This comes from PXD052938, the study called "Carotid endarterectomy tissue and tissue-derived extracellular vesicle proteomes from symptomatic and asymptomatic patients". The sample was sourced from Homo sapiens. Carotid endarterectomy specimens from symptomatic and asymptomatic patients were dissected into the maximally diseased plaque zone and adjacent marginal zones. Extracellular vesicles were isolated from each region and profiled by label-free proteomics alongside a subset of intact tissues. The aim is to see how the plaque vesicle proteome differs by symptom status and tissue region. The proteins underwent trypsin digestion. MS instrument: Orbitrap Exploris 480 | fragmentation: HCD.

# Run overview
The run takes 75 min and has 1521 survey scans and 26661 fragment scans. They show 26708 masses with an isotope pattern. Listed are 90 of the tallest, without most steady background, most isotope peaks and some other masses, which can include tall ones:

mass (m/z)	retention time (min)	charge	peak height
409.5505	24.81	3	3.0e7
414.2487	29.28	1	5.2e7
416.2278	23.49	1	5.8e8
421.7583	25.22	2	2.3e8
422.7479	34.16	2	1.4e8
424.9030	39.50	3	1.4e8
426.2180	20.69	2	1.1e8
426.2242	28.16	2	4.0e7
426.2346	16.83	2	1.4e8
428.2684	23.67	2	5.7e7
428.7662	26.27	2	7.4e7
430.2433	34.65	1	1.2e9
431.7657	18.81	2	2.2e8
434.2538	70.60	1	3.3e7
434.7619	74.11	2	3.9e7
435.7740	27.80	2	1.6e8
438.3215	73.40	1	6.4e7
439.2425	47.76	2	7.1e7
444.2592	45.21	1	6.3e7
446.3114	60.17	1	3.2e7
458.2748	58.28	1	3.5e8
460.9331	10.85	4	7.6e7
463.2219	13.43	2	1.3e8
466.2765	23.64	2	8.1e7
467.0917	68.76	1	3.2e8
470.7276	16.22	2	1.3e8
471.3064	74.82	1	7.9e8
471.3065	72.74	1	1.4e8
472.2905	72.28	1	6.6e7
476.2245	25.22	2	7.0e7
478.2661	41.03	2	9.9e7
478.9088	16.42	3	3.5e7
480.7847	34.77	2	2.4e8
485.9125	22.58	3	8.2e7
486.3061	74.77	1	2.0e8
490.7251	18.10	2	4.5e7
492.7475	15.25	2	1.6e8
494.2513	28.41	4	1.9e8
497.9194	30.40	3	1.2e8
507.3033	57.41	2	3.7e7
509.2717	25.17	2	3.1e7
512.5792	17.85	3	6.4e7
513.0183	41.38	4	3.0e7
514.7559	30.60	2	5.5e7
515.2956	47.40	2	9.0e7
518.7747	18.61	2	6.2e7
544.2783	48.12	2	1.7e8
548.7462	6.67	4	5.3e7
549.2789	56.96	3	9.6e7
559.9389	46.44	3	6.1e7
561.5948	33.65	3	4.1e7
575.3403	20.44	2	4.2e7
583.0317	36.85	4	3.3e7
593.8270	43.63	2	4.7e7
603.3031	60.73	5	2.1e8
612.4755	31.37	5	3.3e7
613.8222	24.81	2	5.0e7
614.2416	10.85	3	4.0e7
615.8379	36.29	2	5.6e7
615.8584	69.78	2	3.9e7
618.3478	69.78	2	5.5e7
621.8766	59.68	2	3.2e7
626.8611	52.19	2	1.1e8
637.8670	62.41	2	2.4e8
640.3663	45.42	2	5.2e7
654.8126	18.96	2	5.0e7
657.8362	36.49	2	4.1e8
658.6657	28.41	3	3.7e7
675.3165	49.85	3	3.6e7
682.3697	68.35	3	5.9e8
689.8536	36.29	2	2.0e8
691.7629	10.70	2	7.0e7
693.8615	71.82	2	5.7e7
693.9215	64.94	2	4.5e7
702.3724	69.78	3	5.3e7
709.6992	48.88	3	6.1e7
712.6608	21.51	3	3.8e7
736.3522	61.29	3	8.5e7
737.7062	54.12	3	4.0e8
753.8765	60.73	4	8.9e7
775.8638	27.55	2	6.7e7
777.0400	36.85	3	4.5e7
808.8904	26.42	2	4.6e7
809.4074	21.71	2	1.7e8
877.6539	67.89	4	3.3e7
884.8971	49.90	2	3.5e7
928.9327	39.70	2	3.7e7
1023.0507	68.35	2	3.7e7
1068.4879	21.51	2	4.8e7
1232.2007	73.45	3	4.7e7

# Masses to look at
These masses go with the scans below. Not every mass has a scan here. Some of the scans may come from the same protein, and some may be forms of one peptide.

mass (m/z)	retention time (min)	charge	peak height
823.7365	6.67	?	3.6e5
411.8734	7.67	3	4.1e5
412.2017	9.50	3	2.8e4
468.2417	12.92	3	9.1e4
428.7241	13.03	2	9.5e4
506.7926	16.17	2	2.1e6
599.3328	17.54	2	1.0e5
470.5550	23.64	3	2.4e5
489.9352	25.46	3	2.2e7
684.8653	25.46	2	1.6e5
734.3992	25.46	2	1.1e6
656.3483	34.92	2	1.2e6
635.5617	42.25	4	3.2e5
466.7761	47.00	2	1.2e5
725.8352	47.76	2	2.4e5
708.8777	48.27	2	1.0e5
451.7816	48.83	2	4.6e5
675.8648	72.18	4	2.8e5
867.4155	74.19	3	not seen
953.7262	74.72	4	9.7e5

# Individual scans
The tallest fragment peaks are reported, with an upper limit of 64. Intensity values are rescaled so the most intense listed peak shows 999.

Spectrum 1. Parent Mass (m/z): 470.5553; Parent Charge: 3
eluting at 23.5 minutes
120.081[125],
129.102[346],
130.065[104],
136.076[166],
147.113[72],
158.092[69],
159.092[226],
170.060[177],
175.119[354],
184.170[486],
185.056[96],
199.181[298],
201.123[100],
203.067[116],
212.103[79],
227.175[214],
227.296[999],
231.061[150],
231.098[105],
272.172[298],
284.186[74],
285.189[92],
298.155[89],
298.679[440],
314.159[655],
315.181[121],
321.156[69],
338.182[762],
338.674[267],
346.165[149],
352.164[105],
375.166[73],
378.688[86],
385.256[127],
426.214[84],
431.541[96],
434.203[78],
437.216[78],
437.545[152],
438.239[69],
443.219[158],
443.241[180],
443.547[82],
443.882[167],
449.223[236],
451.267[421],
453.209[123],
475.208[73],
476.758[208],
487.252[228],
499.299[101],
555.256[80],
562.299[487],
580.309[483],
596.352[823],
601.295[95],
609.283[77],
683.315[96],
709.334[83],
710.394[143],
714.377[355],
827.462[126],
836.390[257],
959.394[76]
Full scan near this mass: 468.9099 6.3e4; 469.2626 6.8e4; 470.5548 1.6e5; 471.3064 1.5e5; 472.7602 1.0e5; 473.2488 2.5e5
Peak assignments: 136.076 [imm(Y)]; 158.092 [b2^2+]; 159.092 [imm(W)]; 175.119 [y1]; 298.155 [b2-NH3]; 315.181 [b2]; 321.156 [y2-NH3]; 338.182 [y2]; 426.214 [b3-NH3]; 443.241 [b3]; 449.223 [precursor-CH4SO^3+]; 451.267 [y3]; 475.208 [y7-H2O^2+]; 555.256 [b4-NH3]; 562.299 [y4-H2O]; 580.309 [y4]; 683.315 [b5]; 709.334 [y5-H2O]; 959.394 [b7]
Putative peptide: KWQEE(-18.01)M(+15.99)ELYR [tentative]; or KWQEEM(+15.99)E(-18.01)LYR [doubtful]; or KWQE(-18.01)EM(+15.99)ELYR [doubtful]
Localization is not certain.
Protein: Apolipoprotein A-I (APOA1, P02647)

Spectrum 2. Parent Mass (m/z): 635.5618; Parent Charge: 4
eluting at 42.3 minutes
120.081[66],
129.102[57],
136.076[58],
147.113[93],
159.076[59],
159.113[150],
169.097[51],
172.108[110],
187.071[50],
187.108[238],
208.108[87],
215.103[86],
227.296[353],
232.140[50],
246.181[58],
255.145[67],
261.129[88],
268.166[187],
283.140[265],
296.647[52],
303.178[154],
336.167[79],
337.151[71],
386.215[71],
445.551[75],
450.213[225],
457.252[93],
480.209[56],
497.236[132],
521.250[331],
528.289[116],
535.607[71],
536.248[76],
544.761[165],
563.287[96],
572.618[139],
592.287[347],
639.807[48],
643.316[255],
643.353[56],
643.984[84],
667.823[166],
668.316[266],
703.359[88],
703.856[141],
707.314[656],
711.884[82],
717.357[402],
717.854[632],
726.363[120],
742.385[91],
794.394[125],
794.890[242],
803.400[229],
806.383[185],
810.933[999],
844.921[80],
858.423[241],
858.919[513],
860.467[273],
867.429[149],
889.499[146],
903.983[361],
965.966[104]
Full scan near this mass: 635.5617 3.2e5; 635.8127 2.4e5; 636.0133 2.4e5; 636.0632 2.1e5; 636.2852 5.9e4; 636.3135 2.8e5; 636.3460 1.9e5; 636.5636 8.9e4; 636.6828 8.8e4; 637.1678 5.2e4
Peak assignments: 120.081 [imm(F)]; 159.076 [int DA-CO]; 187.071 [int DA]; 187.108 [int VD-CO]; 208.108 [b2-H2O]; 215.103 [int VD]; 232.140 [y2]; 261.129 [y5^2+]; 283.140 [int PGQ]; 296.647 [y6^2+]; 303.178 [y3]; 336.167 [b3-H2O]; 337.151 [b3-NH3]; 386.215 [y4-CH4SO]; 450.213 [y4]; 457.252 [y5-CH4SO]; 497.236 [int PGQVD]; 521.250 [y5]; 528.289 [y6-CH4SO]; 536.248 [y11-NH3^2+]; 544.761 [y11^2+]; 592.287 [y6]; 639.807 [b10-NH3^2+]; 643.316 [y7-CH4SO]; 667.823 [b11-H2O^2+]; 668.316 [b11-NH3^2+]; 707.314 [y7]; 717.357 [b12-H2O^2+]; 717.854 [b12-NH3^2+]; 726.363 [b12^2+]; 742.385 [y8-CH4SO]; 794.394 [b14-H2O^2+]; 794.890 [b14-NH3^2+]; 803.400 [b14^2+]; 806.383 [y8]; 858.423 [b15-H2O^2+]; 858.919 [b15-NH3^2+]; 867.429 [b15^2+]; 965.966 [b17-NH3^2+]
Putative peptide: QPQFISRDWHGVPGQVDAAM(+15.99)AGR [fairly confident]
Protein: Vitronectin (VTN, P04004)

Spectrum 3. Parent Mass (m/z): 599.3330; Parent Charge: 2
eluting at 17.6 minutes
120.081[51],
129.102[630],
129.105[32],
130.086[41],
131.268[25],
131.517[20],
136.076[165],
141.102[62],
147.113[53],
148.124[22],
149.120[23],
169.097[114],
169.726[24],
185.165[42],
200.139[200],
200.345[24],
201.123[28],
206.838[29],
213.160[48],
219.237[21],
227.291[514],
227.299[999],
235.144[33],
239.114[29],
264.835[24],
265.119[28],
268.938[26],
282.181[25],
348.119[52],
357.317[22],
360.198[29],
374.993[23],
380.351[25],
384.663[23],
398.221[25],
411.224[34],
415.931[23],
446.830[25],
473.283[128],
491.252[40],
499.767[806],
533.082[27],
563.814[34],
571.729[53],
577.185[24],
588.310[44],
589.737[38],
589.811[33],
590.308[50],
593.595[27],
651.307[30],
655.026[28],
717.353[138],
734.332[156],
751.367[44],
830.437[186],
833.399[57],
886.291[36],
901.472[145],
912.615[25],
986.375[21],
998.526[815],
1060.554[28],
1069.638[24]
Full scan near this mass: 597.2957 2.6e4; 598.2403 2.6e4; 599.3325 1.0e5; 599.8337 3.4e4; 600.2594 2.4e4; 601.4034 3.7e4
Peak assignments: 200.139 [b2]; 282.181 [int PAL]; 360.198 [y3]; 411.224 [b8-NH3^2+]; 473.283 [y4]; 491.252 [y9-NH3^2+]; 499.767 [y9^2+]; 563.814 [y10^2+]; 588.310 [y5]; 717.353 [y6]; 830.437 [y7]; 901.472 [y8]; 998.526 [y9]
Putative peptide: AKPALEDLRQG [confident]
Protein: Apolipoprotein A-I (APOA1, P02647)

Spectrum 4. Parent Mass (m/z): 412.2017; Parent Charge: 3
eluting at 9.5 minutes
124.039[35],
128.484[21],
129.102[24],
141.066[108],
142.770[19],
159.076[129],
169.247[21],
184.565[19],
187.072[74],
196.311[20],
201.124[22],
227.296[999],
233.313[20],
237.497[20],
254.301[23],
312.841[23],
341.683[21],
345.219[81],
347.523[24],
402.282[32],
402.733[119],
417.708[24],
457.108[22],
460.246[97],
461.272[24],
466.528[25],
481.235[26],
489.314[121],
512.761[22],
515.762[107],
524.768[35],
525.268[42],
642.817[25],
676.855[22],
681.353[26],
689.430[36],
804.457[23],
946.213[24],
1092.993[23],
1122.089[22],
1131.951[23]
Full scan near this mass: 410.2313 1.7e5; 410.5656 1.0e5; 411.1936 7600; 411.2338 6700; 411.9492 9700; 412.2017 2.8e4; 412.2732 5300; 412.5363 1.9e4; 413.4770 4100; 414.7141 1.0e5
Peak assignments: 129.102 [y1-H2O]; 159.076 [a2]; 187.072 [b2]; 345.219 [y6^2+]; 402.282 [y3]; 402.733 [y7^2+]; 460.246 [y8^2+]; 489.314 [y4]; 515.762 [y9-H2O^2+]; 524.768 [y9^2+]; 525.268 [y9^2+ isotope]; 689.430 [y6]; 804.457 [y7]
Putative peptide: GEEDN(+0.98)SLSVRK [confident]
Protein: CD82 antigen (CD82, P27701)

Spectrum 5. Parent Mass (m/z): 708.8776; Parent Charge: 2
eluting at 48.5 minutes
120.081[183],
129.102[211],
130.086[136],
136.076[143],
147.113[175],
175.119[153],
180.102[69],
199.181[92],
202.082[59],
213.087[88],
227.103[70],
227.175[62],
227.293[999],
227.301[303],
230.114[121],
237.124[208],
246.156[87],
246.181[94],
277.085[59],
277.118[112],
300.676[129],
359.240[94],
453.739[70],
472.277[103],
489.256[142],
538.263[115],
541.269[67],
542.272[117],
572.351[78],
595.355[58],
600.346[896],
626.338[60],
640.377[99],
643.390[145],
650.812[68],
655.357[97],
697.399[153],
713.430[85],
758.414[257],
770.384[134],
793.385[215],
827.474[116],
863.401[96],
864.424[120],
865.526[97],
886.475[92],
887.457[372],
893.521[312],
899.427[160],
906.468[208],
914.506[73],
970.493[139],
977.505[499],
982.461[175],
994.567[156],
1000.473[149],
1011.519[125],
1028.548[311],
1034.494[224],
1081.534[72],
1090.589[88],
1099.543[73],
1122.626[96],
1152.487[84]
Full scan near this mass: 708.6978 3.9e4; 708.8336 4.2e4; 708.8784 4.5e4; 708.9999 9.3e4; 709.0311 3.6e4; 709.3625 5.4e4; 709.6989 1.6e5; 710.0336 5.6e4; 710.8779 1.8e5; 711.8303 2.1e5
Peak assignments: 120.081 [imm(F)]; 277.118 [y2-H2O]; 626.338 [b11^2+]; 640.377 [b5]; 697.399 [b6]; 865.526 [a8]; 893.521 [b8]; 994.567 [b9]; 1122.626 [b10]
Putative peptide: LREQLGPVTQEF [fairly confident]
Protein: Apolipoprotein A-I (APOA1, P02647)

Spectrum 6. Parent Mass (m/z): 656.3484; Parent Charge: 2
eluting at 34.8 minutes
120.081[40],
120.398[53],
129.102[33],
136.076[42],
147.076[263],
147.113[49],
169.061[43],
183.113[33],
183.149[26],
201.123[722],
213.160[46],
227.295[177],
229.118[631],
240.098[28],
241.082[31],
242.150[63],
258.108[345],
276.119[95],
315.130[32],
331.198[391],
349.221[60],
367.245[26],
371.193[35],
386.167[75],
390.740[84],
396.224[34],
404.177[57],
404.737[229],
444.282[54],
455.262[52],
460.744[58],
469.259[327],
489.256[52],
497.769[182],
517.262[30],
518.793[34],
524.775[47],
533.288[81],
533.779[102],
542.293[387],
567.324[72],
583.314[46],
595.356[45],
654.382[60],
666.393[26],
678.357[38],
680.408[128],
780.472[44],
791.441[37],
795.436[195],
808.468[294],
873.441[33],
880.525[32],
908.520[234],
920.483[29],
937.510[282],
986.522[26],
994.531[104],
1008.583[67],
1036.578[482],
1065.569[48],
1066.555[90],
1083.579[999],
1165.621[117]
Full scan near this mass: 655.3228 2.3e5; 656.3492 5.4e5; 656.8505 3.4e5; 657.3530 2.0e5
Peak assignments: 147.076 [y2]; 201.123 [a2]; 229.118 [b2]; 242.150 [int LQ]; 258.108 [y3-H2O]; 276.119 [y3]; 315.130 [int QEG]; 367.245 [int PLR]; 371.193 [int ELQ]; 386.167 [y4-H2O]; 404.177 [y4]; 517.262 [y5]; 518.793 [b9^2+]; 533.288 [y10-H2O^2+]; 533.779 [y10-NH3^2+]; 542.293 [y10^2+]; 567.324 [int PLRAE]; 583.314 [b10^2+]; 595.356 [b5]; 666.393 [b6]; 680.408 [int PLRAEL]; 795.436 [b7]; 873.441 [y8]; 880.525 [a8]; 908.520 [b8]; 986.522 [y9]; 1008.583 [a9]; 1036.578 [b9]; 1065.569 [y10-H2O]; 1066.555 [y10-NH3]; 1083.579 [y10]; 1165.621 [b10]
Putative peptide: VEPLRAELQEGA [confident]
Protein: Apolipoprotein A-I (APOA1, P02647)

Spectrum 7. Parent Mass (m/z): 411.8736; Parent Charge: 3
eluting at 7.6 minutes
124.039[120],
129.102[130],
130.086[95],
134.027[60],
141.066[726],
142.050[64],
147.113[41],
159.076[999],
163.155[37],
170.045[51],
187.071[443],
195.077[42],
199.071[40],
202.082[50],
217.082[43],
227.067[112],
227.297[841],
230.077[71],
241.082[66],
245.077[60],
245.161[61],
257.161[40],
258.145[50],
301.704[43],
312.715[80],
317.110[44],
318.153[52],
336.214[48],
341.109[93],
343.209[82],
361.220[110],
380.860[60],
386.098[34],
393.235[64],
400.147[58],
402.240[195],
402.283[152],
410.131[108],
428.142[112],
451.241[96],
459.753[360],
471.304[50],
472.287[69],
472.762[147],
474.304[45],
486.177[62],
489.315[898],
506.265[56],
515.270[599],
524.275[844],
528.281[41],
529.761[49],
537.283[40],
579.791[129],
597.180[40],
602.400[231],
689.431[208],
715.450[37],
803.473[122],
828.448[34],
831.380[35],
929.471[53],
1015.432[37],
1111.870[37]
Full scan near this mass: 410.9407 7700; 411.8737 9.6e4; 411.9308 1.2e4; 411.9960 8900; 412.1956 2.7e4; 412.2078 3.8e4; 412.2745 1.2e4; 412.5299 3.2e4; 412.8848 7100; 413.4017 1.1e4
Compared with scan 4, the neutral mass is about 0.98 Da lighter. The peaks in common include scan 4's b2, y3, y4 and y6. Shifted by that mass, divided by the ion's charge: that scan's y7 to 803.473, y7^2+ to 402.240, y8^2+ to 459.753, y9^2+ to 524.275.
Peak assignments: 129.102 [y1-H2O]; 130.086 [y1-NH3]; 147.113 [y1]; 159.076 [a2]; 187.071 [b2]; 202.082 [int NS]; 217.082 [int ED-CO]; 227.067 [int ED-H2O]; 230.077 [int DN]; 245.077 [int ED]; 245.161 [y4^2+]; 301.704 [y5^2+]; 317.110 [int DNS]; 336.214 [y6-H2O^2+]; 343.209 [int SVR]; 393.235 [y7-H2O^2+]; 402.240 [y7^2+]; 402.283 [y3]; 451.241 [y8-NH3^2+]; 459.753 [y8^2+]; 471.304 [y4-H2O]; 472.287 [y4-NH3]; 489.315 [y4]; 515.270 [y9-H2O^2+]; 524.275 [y9^2+]; 579.791 [y10-H2O^2+]; 602.400 [y5]; 689.431 [y6]; 803.473 [y7]
Putative peptide: GEEDNSLSVRK [confident]
Protein: CD82 antigen (CD82, P27701)

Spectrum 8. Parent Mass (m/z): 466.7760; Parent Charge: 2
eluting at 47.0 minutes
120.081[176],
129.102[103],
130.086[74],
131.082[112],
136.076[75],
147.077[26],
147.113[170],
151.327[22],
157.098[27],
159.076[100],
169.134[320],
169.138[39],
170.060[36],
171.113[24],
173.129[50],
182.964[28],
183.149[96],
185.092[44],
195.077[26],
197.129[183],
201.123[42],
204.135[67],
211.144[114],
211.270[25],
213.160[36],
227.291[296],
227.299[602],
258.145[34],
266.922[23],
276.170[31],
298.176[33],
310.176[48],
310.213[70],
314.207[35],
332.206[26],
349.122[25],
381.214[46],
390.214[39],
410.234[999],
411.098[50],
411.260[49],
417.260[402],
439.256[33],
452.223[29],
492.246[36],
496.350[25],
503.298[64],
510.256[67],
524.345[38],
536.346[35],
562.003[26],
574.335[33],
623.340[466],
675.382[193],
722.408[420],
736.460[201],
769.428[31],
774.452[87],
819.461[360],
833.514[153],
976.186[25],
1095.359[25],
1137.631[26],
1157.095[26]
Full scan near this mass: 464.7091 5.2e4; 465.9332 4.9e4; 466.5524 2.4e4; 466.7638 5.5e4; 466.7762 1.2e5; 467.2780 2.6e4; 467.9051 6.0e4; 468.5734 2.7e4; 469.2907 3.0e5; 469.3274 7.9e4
Peak assignments: 120.081 [imm(F)]; 129.102 [y1-H2O]; 130.086 [y1-NH3]; 147.113 [y1]; 169.134 [int PV-CO]; 183.149 [a2]; 197.129 [int PV]; 211.144 [b2]; 213.160 [int VL]; 276.170 [y2-H2O]; 310.213 [b3]; 381.214 [y3]; 410.234 [y7^2+]; 439.256 [int PVLE]; 492.246 [y4-H2O]; 510.256 [y4]; 623.340 [y5]; 722.408 [y6]; 819.461 [y7]
Putative peptide: LPVLESFK [confident]
Protein: Apolipoprotein A-I (APOA1, P02647)

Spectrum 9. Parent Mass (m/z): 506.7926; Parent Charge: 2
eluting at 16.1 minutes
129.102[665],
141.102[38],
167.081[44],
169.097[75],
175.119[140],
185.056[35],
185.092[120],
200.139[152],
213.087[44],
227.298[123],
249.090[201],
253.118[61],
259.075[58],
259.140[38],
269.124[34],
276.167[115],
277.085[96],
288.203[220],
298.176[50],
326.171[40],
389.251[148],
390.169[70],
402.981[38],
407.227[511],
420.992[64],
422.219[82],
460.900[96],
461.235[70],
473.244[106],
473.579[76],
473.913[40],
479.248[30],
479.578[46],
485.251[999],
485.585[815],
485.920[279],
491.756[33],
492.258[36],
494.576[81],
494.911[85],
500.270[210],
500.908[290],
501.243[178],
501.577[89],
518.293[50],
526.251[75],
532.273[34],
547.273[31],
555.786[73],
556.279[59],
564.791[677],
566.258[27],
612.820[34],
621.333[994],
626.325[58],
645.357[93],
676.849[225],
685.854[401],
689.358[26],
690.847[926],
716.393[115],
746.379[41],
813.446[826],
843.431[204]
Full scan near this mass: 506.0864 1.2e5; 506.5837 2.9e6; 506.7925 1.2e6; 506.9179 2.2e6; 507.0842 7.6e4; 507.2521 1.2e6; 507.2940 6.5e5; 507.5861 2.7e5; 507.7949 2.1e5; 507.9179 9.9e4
Against scan 3, this peptide measures about 185.08 Da lighter. The peaks in common include scan 3's b2. Shifted by that mass: scan 3's y3 to 175.119 (y1 here), y4 to 288.203 (y2 here), y6 to 532.273 (y4 here), y7 to 645.357 (y5 here), y8 to 716.393 (y6 here).
Peak assignments: 175.119 [y1]; 200.139 [b2]; 288.203 [y2]; 407.227 [y7^2+]; 532.273 [y4]; 645.357 [y5]; 716.393 [y6]; 813.446 [y7]
Putative peptide: AKPALEDLR [confident]
Protein: Apolipoprotein A-I (APOA1, P02647)
Another precursor seems to contribute: M(+15.99)ELERPGGNEITR [z=3] - 276.167 [y2]; 277.085 [b2]; 389.251 [y3]; 390.169 [b3]; 518.293 [y4]; 689.358 [y6]; 746.379 [y7]; 843.431 [y8]

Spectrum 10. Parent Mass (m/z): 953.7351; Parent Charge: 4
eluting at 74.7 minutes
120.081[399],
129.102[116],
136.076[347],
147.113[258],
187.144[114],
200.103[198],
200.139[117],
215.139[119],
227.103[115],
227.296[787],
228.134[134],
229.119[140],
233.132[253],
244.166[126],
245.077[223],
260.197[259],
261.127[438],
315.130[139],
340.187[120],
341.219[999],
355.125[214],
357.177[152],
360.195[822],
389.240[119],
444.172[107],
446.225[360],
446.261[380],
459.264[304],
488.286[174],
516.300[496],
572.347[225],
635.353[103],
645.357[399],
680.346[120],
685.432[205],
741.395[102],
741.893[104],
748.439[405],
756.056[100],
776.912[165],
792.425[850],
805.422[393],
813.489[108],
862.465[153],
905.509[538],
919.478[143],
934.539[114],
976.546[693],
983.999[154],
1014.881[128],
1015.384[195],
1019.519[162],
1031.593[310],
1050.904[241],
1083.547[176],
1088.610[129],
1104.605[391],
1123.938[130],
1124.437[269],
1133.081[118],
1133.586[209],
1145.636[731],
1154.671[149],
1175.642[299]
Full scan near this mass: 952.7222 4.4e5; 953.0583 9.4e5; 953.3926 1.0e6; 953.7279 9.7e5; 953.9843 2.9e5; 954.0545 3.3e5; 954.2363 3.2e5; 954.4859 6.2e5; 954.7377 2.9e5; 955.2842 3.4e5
Peak assignments: 120.081 [imm(F)]; 129.102 [y1-H2O]; 147.113 [y1]; 200.103 [int QA]; 200.139 [int QV-CO]; 228.134 [int QV]; 229.119 [int ID]; 233.132 [a2]; 245.077 [int DE]; 260.197 [y2]; 261.127 [b2]; 315.130 [int QDA]; 357.177 [int QVE]; 360.195 [b3]; 389.240 [y3]; 444.172 [int DEAQ]; 446.261 [y4]; 459.264 [b4]; 572.347 [b5]; 635.353 [b11^2+]; 645.357 [y6]; 685.432 [b6]; 741.395 [b13^2+]; 741.893 [b13^2+ isotope]; 776.912 [b14^2+]; 792.425 [y7]; 805.422 [b15^2+]; 813.489 [b7]; 905.509 [y8]; 919.478 [b17^2+]; 976.546 [y9]; 983.999 [b18^2+]; 1019.519 [b19^2+]; 1083.547 [b20^2+]; 1104.605 [y10]; 1133.081 [b21^2+]; 1133.586 [b21^2+ isotope]; 1154.671 [b10]; 1175.642 [y11]
Putative peptide: M(+15.99)LVVLLQANRDPDAGIDEAQVEQDAQALFQAGELK [confident]
Protein: Annexin A5 (ANXA5, P08758)

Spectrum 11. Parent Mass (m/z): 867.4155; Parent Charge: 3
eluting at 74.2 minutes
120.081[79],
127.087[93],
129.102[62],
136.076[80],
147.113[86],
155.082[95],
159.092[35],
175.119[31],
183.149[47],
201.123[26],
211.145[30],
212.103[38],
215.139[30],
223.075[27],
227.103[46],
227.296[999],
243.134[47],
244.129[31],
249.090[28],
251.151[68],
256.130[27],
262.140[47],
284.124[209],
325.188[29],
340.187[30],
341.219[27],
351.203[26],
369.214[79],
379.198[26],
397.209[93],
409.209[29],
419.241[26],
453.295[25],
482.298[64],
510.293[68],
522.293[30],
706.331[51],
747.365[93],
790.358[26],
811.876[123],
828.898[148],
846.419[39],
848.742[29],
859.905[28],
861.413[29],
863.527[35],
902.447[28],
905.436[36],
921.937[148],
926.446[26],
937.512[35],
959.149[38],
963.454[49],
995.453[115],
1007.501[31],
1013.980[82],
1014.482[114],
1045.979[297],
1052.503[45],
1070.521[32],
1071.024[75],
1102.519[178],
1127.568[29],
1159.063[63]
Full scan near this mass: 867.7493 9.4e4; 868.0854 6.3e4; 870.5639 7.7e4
Peak assignments: 120.081 [imm(F)]; 127.087 [a2]; 129.102 [y1-H2O]; 147.113 [y1]; 155.082 [b2]; 159.092 [imm(W)]; 244.129 [y2-H2O]; 256.130 [a3]; 262.140 [y2]; 284.124 [b3]; 340.187 [int PEL]; 369.214 [a4]; 379.198 [b4-H2O]; 397.209 [b4]; 409.209 [y3]; 482.298 [a5]; 510.293 [b5]; 522.293 [y4]; 747.365 [y13^2+]; 861.413 [precursor-H2O^3+]; 921.937 [y15^2+]; 963.454 [y16-CH4SO^2+]; 995.453 [y16^2+]; 1013.980 [y17-CH4SO^2+]; 1014.482 [y17-CH4SO^2+ isotope]; 1045.979 [y17^2+]; 1070.521 [y18-CH4SO^2+]; 1071.024 [y18-CH4SO^2+ isotope]; 1102.519 [y18^2+]; 1159.063 [y19^2+]
Putative peptide: GPELLTM(+15.99)W(+15.99)FGESEANVREIFDK [doubtful]
Protein: Transitional endoplasmic reticulum ATPase (VCP, P55072), if the peptide is right

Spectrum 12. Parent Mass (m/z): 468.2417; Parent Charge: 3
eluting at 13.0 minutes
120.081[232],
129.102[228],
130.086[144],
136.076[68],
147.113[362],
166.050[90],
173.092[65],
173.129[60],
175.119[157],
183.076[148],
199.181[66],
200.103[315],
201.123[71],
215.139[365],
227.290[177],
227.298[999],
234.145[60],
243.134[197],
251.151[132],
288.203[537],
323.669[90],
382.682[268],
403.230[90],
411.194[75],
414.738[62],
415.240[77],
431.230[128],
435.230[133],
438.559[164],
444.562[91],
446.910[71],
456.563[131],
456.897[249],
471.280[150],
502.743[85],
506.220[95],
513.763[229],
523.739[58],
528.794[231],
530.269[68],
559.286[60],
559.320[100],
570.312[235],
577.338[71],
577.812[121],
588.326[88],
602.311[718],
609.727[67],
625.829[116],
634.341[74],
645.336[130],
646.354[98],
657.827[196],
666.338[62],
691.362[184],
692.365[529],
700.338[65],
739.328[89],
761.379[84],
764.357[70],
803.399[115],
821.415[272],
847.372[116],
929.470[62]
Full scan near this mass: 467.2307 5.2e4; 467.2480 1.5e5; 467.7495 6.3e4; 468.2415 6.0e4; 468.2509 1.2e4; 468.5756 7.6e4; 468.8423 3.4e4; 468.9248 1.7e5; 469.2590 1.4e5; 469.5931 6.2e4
Peak assignments: 129.102 [y1-H2O]; 130.086 [y1-NH3]; 147.113 [y1]; 183.076 [b2-NH3]; 200.103 [b2]; 414.738 [y8^2+]; 444.562 [y12^3+]; 446.910 [precursor-CH4SO^3+]; 471.280 [y9^2+]; 523.739 [b10^2+]; 528.794 [y10^2+]; 570.312 [y11-CH4SO^2+]; 602.311 [y11^2+]; 634.341 [y12-CH4SO^2+]; 657.827 [y12-NH3^2+]; 666.338 [y12^2+]
Putative peptide: AQM(+15.99)DLSGRGNPIK [confident]
Protein: Coagulation factor XIII A chain (F13A1, P00488)

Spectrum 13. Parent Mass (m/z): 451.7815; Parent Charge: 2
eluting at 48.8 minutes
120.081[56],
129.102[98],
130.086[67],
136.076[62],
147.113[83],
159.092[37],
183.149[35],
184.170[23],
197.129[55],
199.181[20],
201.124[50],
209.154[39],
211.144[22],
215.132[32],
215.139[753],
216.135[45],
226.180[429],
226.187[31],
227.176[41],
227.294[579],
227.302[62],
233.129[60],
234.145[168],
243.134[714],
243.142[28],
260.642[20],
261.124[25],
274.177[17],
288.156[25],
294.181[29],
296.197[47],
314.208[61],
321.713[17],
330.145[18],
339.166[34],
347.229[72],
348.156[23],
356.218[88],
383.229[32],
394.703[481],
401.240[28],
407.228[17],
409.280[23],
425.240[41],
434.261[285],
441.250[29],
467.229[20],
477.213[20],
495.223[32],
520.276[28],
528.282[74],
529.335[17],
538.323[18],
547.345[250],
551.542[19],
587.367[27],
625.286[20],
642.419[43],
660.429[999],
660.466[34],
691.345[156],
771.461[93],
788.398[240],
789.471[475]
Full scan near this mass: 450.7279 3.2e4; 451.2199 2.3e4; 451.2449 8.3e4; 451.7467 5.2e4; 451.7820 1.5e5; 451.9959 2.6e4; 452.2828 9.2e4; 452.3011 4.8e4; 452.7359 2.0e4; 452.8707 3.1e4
Peak assignments: 129.102 [y1-H2O]; 130.086 [y1-NH3]; 147.113 [y1]; 199.181 [int IL-CO]; 201.124 [int LS]; 215.139 [a2]; 216.135 [y2-H2O]; 227.176 [int IL]; 234.145 [y2]; 243.134 [b2]; 274.177 [y5^2+]; 288.156 [int SIS]; 296.197 [int ILS-H2O]; 314.208 [int ILS]; 321.713 [y6-H2O^2+]; 347.229 [y3]; 356.218 [b3]; 401.240 [int LSIS]; 434.261 [y4]; 529.335 [y5-H2O]; 538.323 [b5-H2O]; 547.345 [y5]; 642.419 [y6-H2O]; 660.429 [y6]; 771.461 [y7-H2O]; 789.471 [y7]
Putative peptide: LEILSISK [tentative]; or LELLSLSK [tentative]
The I/L forms fit the peaks equally well.
Protein: Titin (TTN, Q8WZ42) (or a close relative)

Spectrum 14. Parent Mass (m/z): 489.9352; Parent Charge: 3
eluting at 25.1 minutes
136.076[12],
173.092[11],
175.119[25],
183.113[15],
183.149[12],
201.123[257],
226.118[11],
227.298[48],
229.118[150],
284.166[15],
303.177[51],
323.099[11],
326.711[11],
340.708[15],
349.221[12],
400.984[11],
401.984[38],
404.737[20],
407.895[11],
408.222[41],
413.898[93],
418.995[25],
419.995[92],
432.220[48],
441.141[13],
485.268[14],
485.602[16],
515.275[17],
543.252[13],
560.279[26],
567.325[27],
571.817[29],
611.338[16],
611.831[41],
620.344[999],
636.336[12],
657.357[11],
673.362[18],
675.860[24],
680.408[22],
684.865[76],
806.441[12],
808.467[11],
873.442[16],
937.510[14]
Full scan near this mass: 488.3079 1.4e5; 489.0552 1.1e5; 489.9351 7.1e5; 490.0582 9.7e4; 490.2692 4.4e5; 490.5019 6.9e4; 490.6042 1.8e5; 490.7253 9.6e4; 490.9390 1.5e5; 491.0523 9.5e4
Compared with scan 6, this peptide measures about 156.10 Da heavier. Shared peaks include that scan's b2. Shifted by that mass, divided by the ion's charge: that scan's y2 to 303.177 (y3 here), y3 to 432.220 (y4 here), y4 to 560.279 (y5 here), y5 to 673.362 (y6 here), y10^2+ to 620.344 (y11^2+ here).
Peak assignments: 175.119 [y1]; 201.123 [a2]; 229.118 [b2]; 303.177 [y3]; 413.898 [y11^3+]; 432.220 [y4]; 515.275 [y9^2+]; 543.252 [y5-NH3]; 560.279 [y5]; 567.325 [int PLRAE]; 571.817 [y10^2+]; 611.338 [y11-H2O^2+]; 611.831 [b11^2+]; 620.344 [y11^2+]; 673.362 [y6]; 675.860 [y12-H2O^2+]; 680.408 [int PLRAEL]; 684.865 [y12^2+]; 873.442 [y8]
Putative peptide: VEPLRAELQEGAR [confident]
Protein: Apolipoprotein A-I (APOA1, P02647)

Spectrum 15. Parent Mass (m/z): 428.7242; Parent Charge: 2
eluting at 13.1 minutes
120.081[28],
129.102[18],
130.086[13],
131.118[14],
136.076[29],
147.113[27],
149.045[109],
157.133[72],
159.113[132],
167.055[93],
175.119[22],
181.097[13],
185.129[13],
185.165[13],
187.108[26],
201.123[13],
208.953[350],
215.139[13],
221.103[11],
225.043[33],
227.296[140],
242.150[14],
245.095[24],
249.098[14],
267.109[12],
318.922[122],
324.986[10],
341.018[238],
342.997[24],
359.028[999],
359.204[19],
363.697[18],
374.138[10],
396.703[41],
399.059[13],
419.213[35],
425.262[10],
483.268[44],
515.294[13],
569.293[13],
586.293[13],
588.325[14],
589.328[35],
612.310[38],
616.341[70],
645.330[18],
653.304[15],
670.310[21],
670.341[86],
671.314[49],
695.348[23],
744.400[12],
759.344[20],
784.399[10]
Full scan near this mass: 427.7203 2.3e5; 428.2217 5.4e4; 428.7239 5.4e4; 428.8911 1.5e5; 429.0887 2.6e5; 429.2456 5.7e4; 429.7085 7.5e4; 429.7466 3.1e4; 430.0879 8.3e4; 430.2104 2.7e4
Peak assignments: 120.081 [imm(F)]; 129.102 [y1-H2O]; 130.086 [y1-NH3]; 147.113 [y1]; 159.113 [a2]; 187.108 [b2]; 569.293 [y5]; 653.304 [y6-NH3]; 670.341 [y6]
Putative peptide: SVTSTFSK [doubtful]
Protein: Apolipoprotein A-I (APOA1, P02647), if the peptide is right

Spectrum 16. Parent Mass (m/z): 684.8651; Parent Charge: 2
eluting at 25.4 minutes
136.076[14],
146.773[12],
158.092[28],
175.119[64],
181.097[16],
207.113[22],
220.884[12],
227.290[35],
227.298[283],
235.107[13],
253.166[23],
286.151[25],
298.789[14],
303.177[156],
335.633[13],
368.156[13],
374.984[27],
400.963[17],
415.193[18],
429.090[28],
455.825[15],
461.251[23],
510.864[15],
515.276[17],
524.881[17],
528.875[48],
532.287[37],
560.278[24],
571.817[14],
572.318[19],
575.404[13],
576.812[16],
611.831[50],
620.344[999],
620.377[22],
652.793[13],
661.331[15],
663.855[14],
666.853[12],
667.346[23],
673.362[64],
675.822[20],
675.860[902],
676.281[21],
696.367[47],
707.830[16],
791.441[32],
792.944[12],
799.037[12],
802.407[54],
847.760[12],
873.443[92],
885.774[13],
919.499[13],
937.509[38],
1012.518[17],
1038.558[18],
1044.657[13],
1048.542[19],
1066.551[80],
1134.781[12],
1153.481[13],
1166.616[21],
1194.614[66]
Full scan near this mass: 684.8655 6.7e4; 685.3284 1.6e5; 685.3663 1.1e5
Relative to scan 14, the neutral mass is about 99.07 Da lighter. The two peak together, so the shorter may have broken off the longer in the ion source. Recurring here: scan 14's y1, y3, y5, y6, y8, y9^2+, y10^2+ and y11^2+.
Peak assignments: 158.092 [y1-NH3]; 175.119 [y1]; 286.151 [y3-NH3]; 303.177 [y3]; 415.193 [y4-NH3]; 515.276 [y9^2+]; 560.278 [y5]; 571.817 [y10^2+]; 572.318 [y10^2+ isotope]; 611.831 [y11-NH3^2+]; 620.344 [y11^2+]; 673.362 [y6]; 675.860 [precursor-H2O^2+]; 696.367 [b6]; 791.441 [b7-H2O]; 802.407 [y7]; 873.443 [y8]; 919.499 [b8-H2O]; 937.509 [b8]; 1012.518 [y9-NH3]; 1038.558 [a9]; 1048.542 [b9-H2O]; 1066.551 [b9]; 1166.616 [a11]; 1194.614 [b11]
Putative peptide: EPLRAELQEGAR [confident]
Protein: Apolipoprotein A-I (APOA1, P02647)

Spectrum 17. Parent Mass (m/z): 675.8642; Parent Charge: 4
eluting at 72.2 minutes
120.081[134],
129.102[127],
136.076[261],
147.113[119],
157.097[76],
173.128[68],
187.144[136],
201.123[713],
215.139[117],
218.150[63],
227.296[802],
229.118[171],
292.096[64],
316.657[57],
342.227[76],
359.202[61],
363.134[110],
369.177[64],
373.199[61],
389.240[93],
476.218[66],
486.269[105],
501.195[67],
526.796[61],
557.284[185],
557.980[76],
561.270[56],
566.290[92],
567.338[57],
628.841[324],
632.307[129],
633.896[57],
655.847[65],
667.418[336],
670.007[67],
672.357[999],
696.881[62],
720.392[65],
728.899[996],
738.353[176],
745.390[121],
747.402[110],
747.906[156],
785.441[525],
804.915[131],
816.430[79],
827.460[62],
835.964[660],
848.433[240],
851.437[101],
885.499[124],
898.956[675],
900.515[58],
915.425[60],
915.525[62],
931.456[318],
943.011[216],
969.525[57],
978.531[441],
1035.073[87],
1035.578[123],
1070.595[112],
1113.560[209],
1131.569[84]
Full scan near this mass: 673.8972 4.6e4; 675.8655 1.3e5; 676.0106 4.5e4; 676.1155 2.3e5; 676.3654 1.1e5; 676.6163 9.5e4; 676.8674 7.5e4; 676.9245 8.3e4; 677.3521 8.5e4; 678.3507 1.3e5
Peak assignments: 120.081 [imm(F)]; 129.102 [a2]; 147.113 [y1]; 157.097 [b2]; 173.128 [int LS-CO]; 187.144 [int TL-CO]; 201.123 [int LS]; 215.139 [int TL]; 229.118 [int DL]; 292.096 [int SGM(+15.99)]; 363.134 [int SGM(+15.99)A]; 389.240 [y3]; 486.269 [y13^3+]; 526.796 [y9^2+]; 561.270 [b6]; 628.841 [y11^2+]; 632.307 [b7]; 672.357 [y12^2+]; 720.392 [y13-NH3^2+]; 728.899 [y13^2+]; 745.390 [b8]; 785.441 [y14^2+]; 816.430 [b9]; 827.460 [y7-NH3]; 835.964 [y15^2+]; 885.499 [y16^2+]; 915.525 [y8]; 931.456 [b10]; 943.011 [y17^2+]; 969.525 [y18-H2O^2+]; 978.531 [y18^2+]; 1035.073 [y19^2+]; 1035.578 [y19^2+ isotope]; 1070.595 [y20^2+]; 1113.560 [b12-H2O]; 1131.569 [b12]
Putative peptide: VGLSGM(+15.99)AIADVTLLSGFHALRADLEK [confident]
Protein: Complement C4-B (C4B, P0C0L5) (or a close relative)

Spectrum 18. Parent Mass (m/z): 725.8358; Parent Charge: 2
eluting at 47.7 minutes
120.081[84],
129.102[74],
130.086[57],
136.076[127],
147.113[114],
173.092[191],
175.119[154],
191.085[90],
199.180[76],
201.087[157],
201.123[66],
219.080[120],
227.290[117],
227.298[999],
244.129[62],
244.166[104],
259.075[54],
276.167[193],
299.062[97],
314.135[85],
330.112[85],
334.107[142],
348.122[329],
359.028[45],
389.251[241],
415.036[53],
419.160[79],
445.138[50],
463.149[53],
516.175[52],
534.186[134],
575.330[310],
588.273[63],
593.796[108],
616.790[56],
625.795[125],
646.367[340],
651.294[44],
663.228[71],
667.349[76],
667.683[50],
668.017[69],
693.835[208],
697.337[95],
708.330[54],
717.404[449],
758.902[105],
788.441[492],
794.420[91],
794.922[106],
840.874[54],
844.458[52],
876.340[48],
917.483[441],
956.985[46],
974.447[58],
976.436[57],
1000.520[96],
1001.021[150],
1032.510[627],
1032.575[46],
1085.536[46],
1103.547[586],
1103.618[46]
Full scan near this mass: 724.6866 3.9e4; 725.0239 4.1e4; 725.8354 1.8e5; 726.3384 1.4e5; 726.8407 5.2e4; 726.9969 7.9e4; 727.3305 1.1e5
Peak assignments: 173.092 [a2]; 175.119 [y1]; 191.085 [int M(+15.99)A-CO]; 201.087 [b2]; 219.080 [int M(+15.99)A]; 276.167 [y2]; 330.112 [b3-H2O]; 334.107 [int M(+15.99)AD]; 348.122 [b3]; 389.251 [y3]; 419.160 [b4]; 463.149 [int EM(+15.99)AD]; 516.175 [b5-H2O]; 534.186 [b5]; 575.330 [y4]; 593.796 [y11-CH4SO^2+]; 616.790 [y11-H2O^2+]; 625.795 [y11^2+]; 646.367 [y5]; 663.228 [b6]; 693.835 [precursor-CH4SO^2+]; 717.404 [y6]; 788.441 [y7]; 876.340 [b9]; 917.483 [y8]; 1032.510 [y9]; 1085.536 [y10-H2O]; 1103.547 [y10]
Putative peptide: AEM(+15.99)ADQ(+0.98)AAAWLTR [confident]
Protein: Complement C4-B (C4B, P0C0L5)

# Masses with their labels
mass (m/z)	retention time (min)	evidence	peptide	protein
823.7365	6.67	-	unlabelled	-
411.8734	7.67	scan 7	GEEDNSLSVRK	CD82
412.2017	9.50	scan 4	GEEDN(+0.98)SLSVRK	CD82
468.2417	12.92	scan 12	AQM(+15.99)DLSGRGNPIK	F13A1
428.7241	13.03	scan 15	SVTSTFSK (only a guess)	APOA1, if the peptide is right
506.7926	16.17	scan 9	AKPALEDLR	APOA1
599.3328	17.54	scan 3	AKPALEDLRQG	APOA1
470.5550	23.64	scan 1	KWQEE(-18.01)M(+15.99)ELYR (site uncertain)	APOA1
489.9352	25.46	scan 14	VEPLRAELQEGAR	APOA1
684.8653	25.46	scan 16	EPLRAELQEGAR	APOA1
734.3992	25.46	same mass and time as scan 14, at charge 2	VEPLRAELQEGAR	APOA1
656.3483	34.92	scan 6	VEPLRAELQEGA	APOA1
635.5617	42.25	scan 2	QPQFISRDWHGVPGQVDAAM(+15.99)AGR	VTN
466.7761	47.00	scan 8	LPVLESFK	APOA1
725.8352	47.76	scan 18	AEM(+15.99)ADQ(+0.98)AAAWLTR	C4B
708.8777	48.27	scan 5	LREQLGPVTQEF	APOA1
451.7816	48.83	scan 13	LEILSISK (I or L uncertain)	TTN (or a close relative)
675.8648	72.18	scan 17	VGLSGM(+15.99)AIADVTLLSGFHALRADLEK	C4B (or a close relative)
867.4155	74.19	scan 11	GPELLTM(+15.99)W(+15.99)FGESEANVREIFDK (only a guess)	VCP, if the peptide is right
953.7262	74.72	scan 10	M(+15.99)LVVLLQANRDPDAGIDEAQVEQDAQALFQAGELK	ANXA5

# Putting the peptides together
- Scans 1, 3, 5, 6, 8, 9, 14 and 16: 8 peptides of Apolipoprotein A-I (APOA1, P02647). These scans cover residues 84-95, 131-140, 143-155, 231-241 and 243-250 of its 267 residues. Scan 15 may belong here too.
- Scans 17 and 18: 2 peptides of Complement C4-B (C4B, P0C0L5). These scans cover residues 1279-1291 and 1478-1503 of its 1744 residues. 1 of the peptides could also come from a close relative.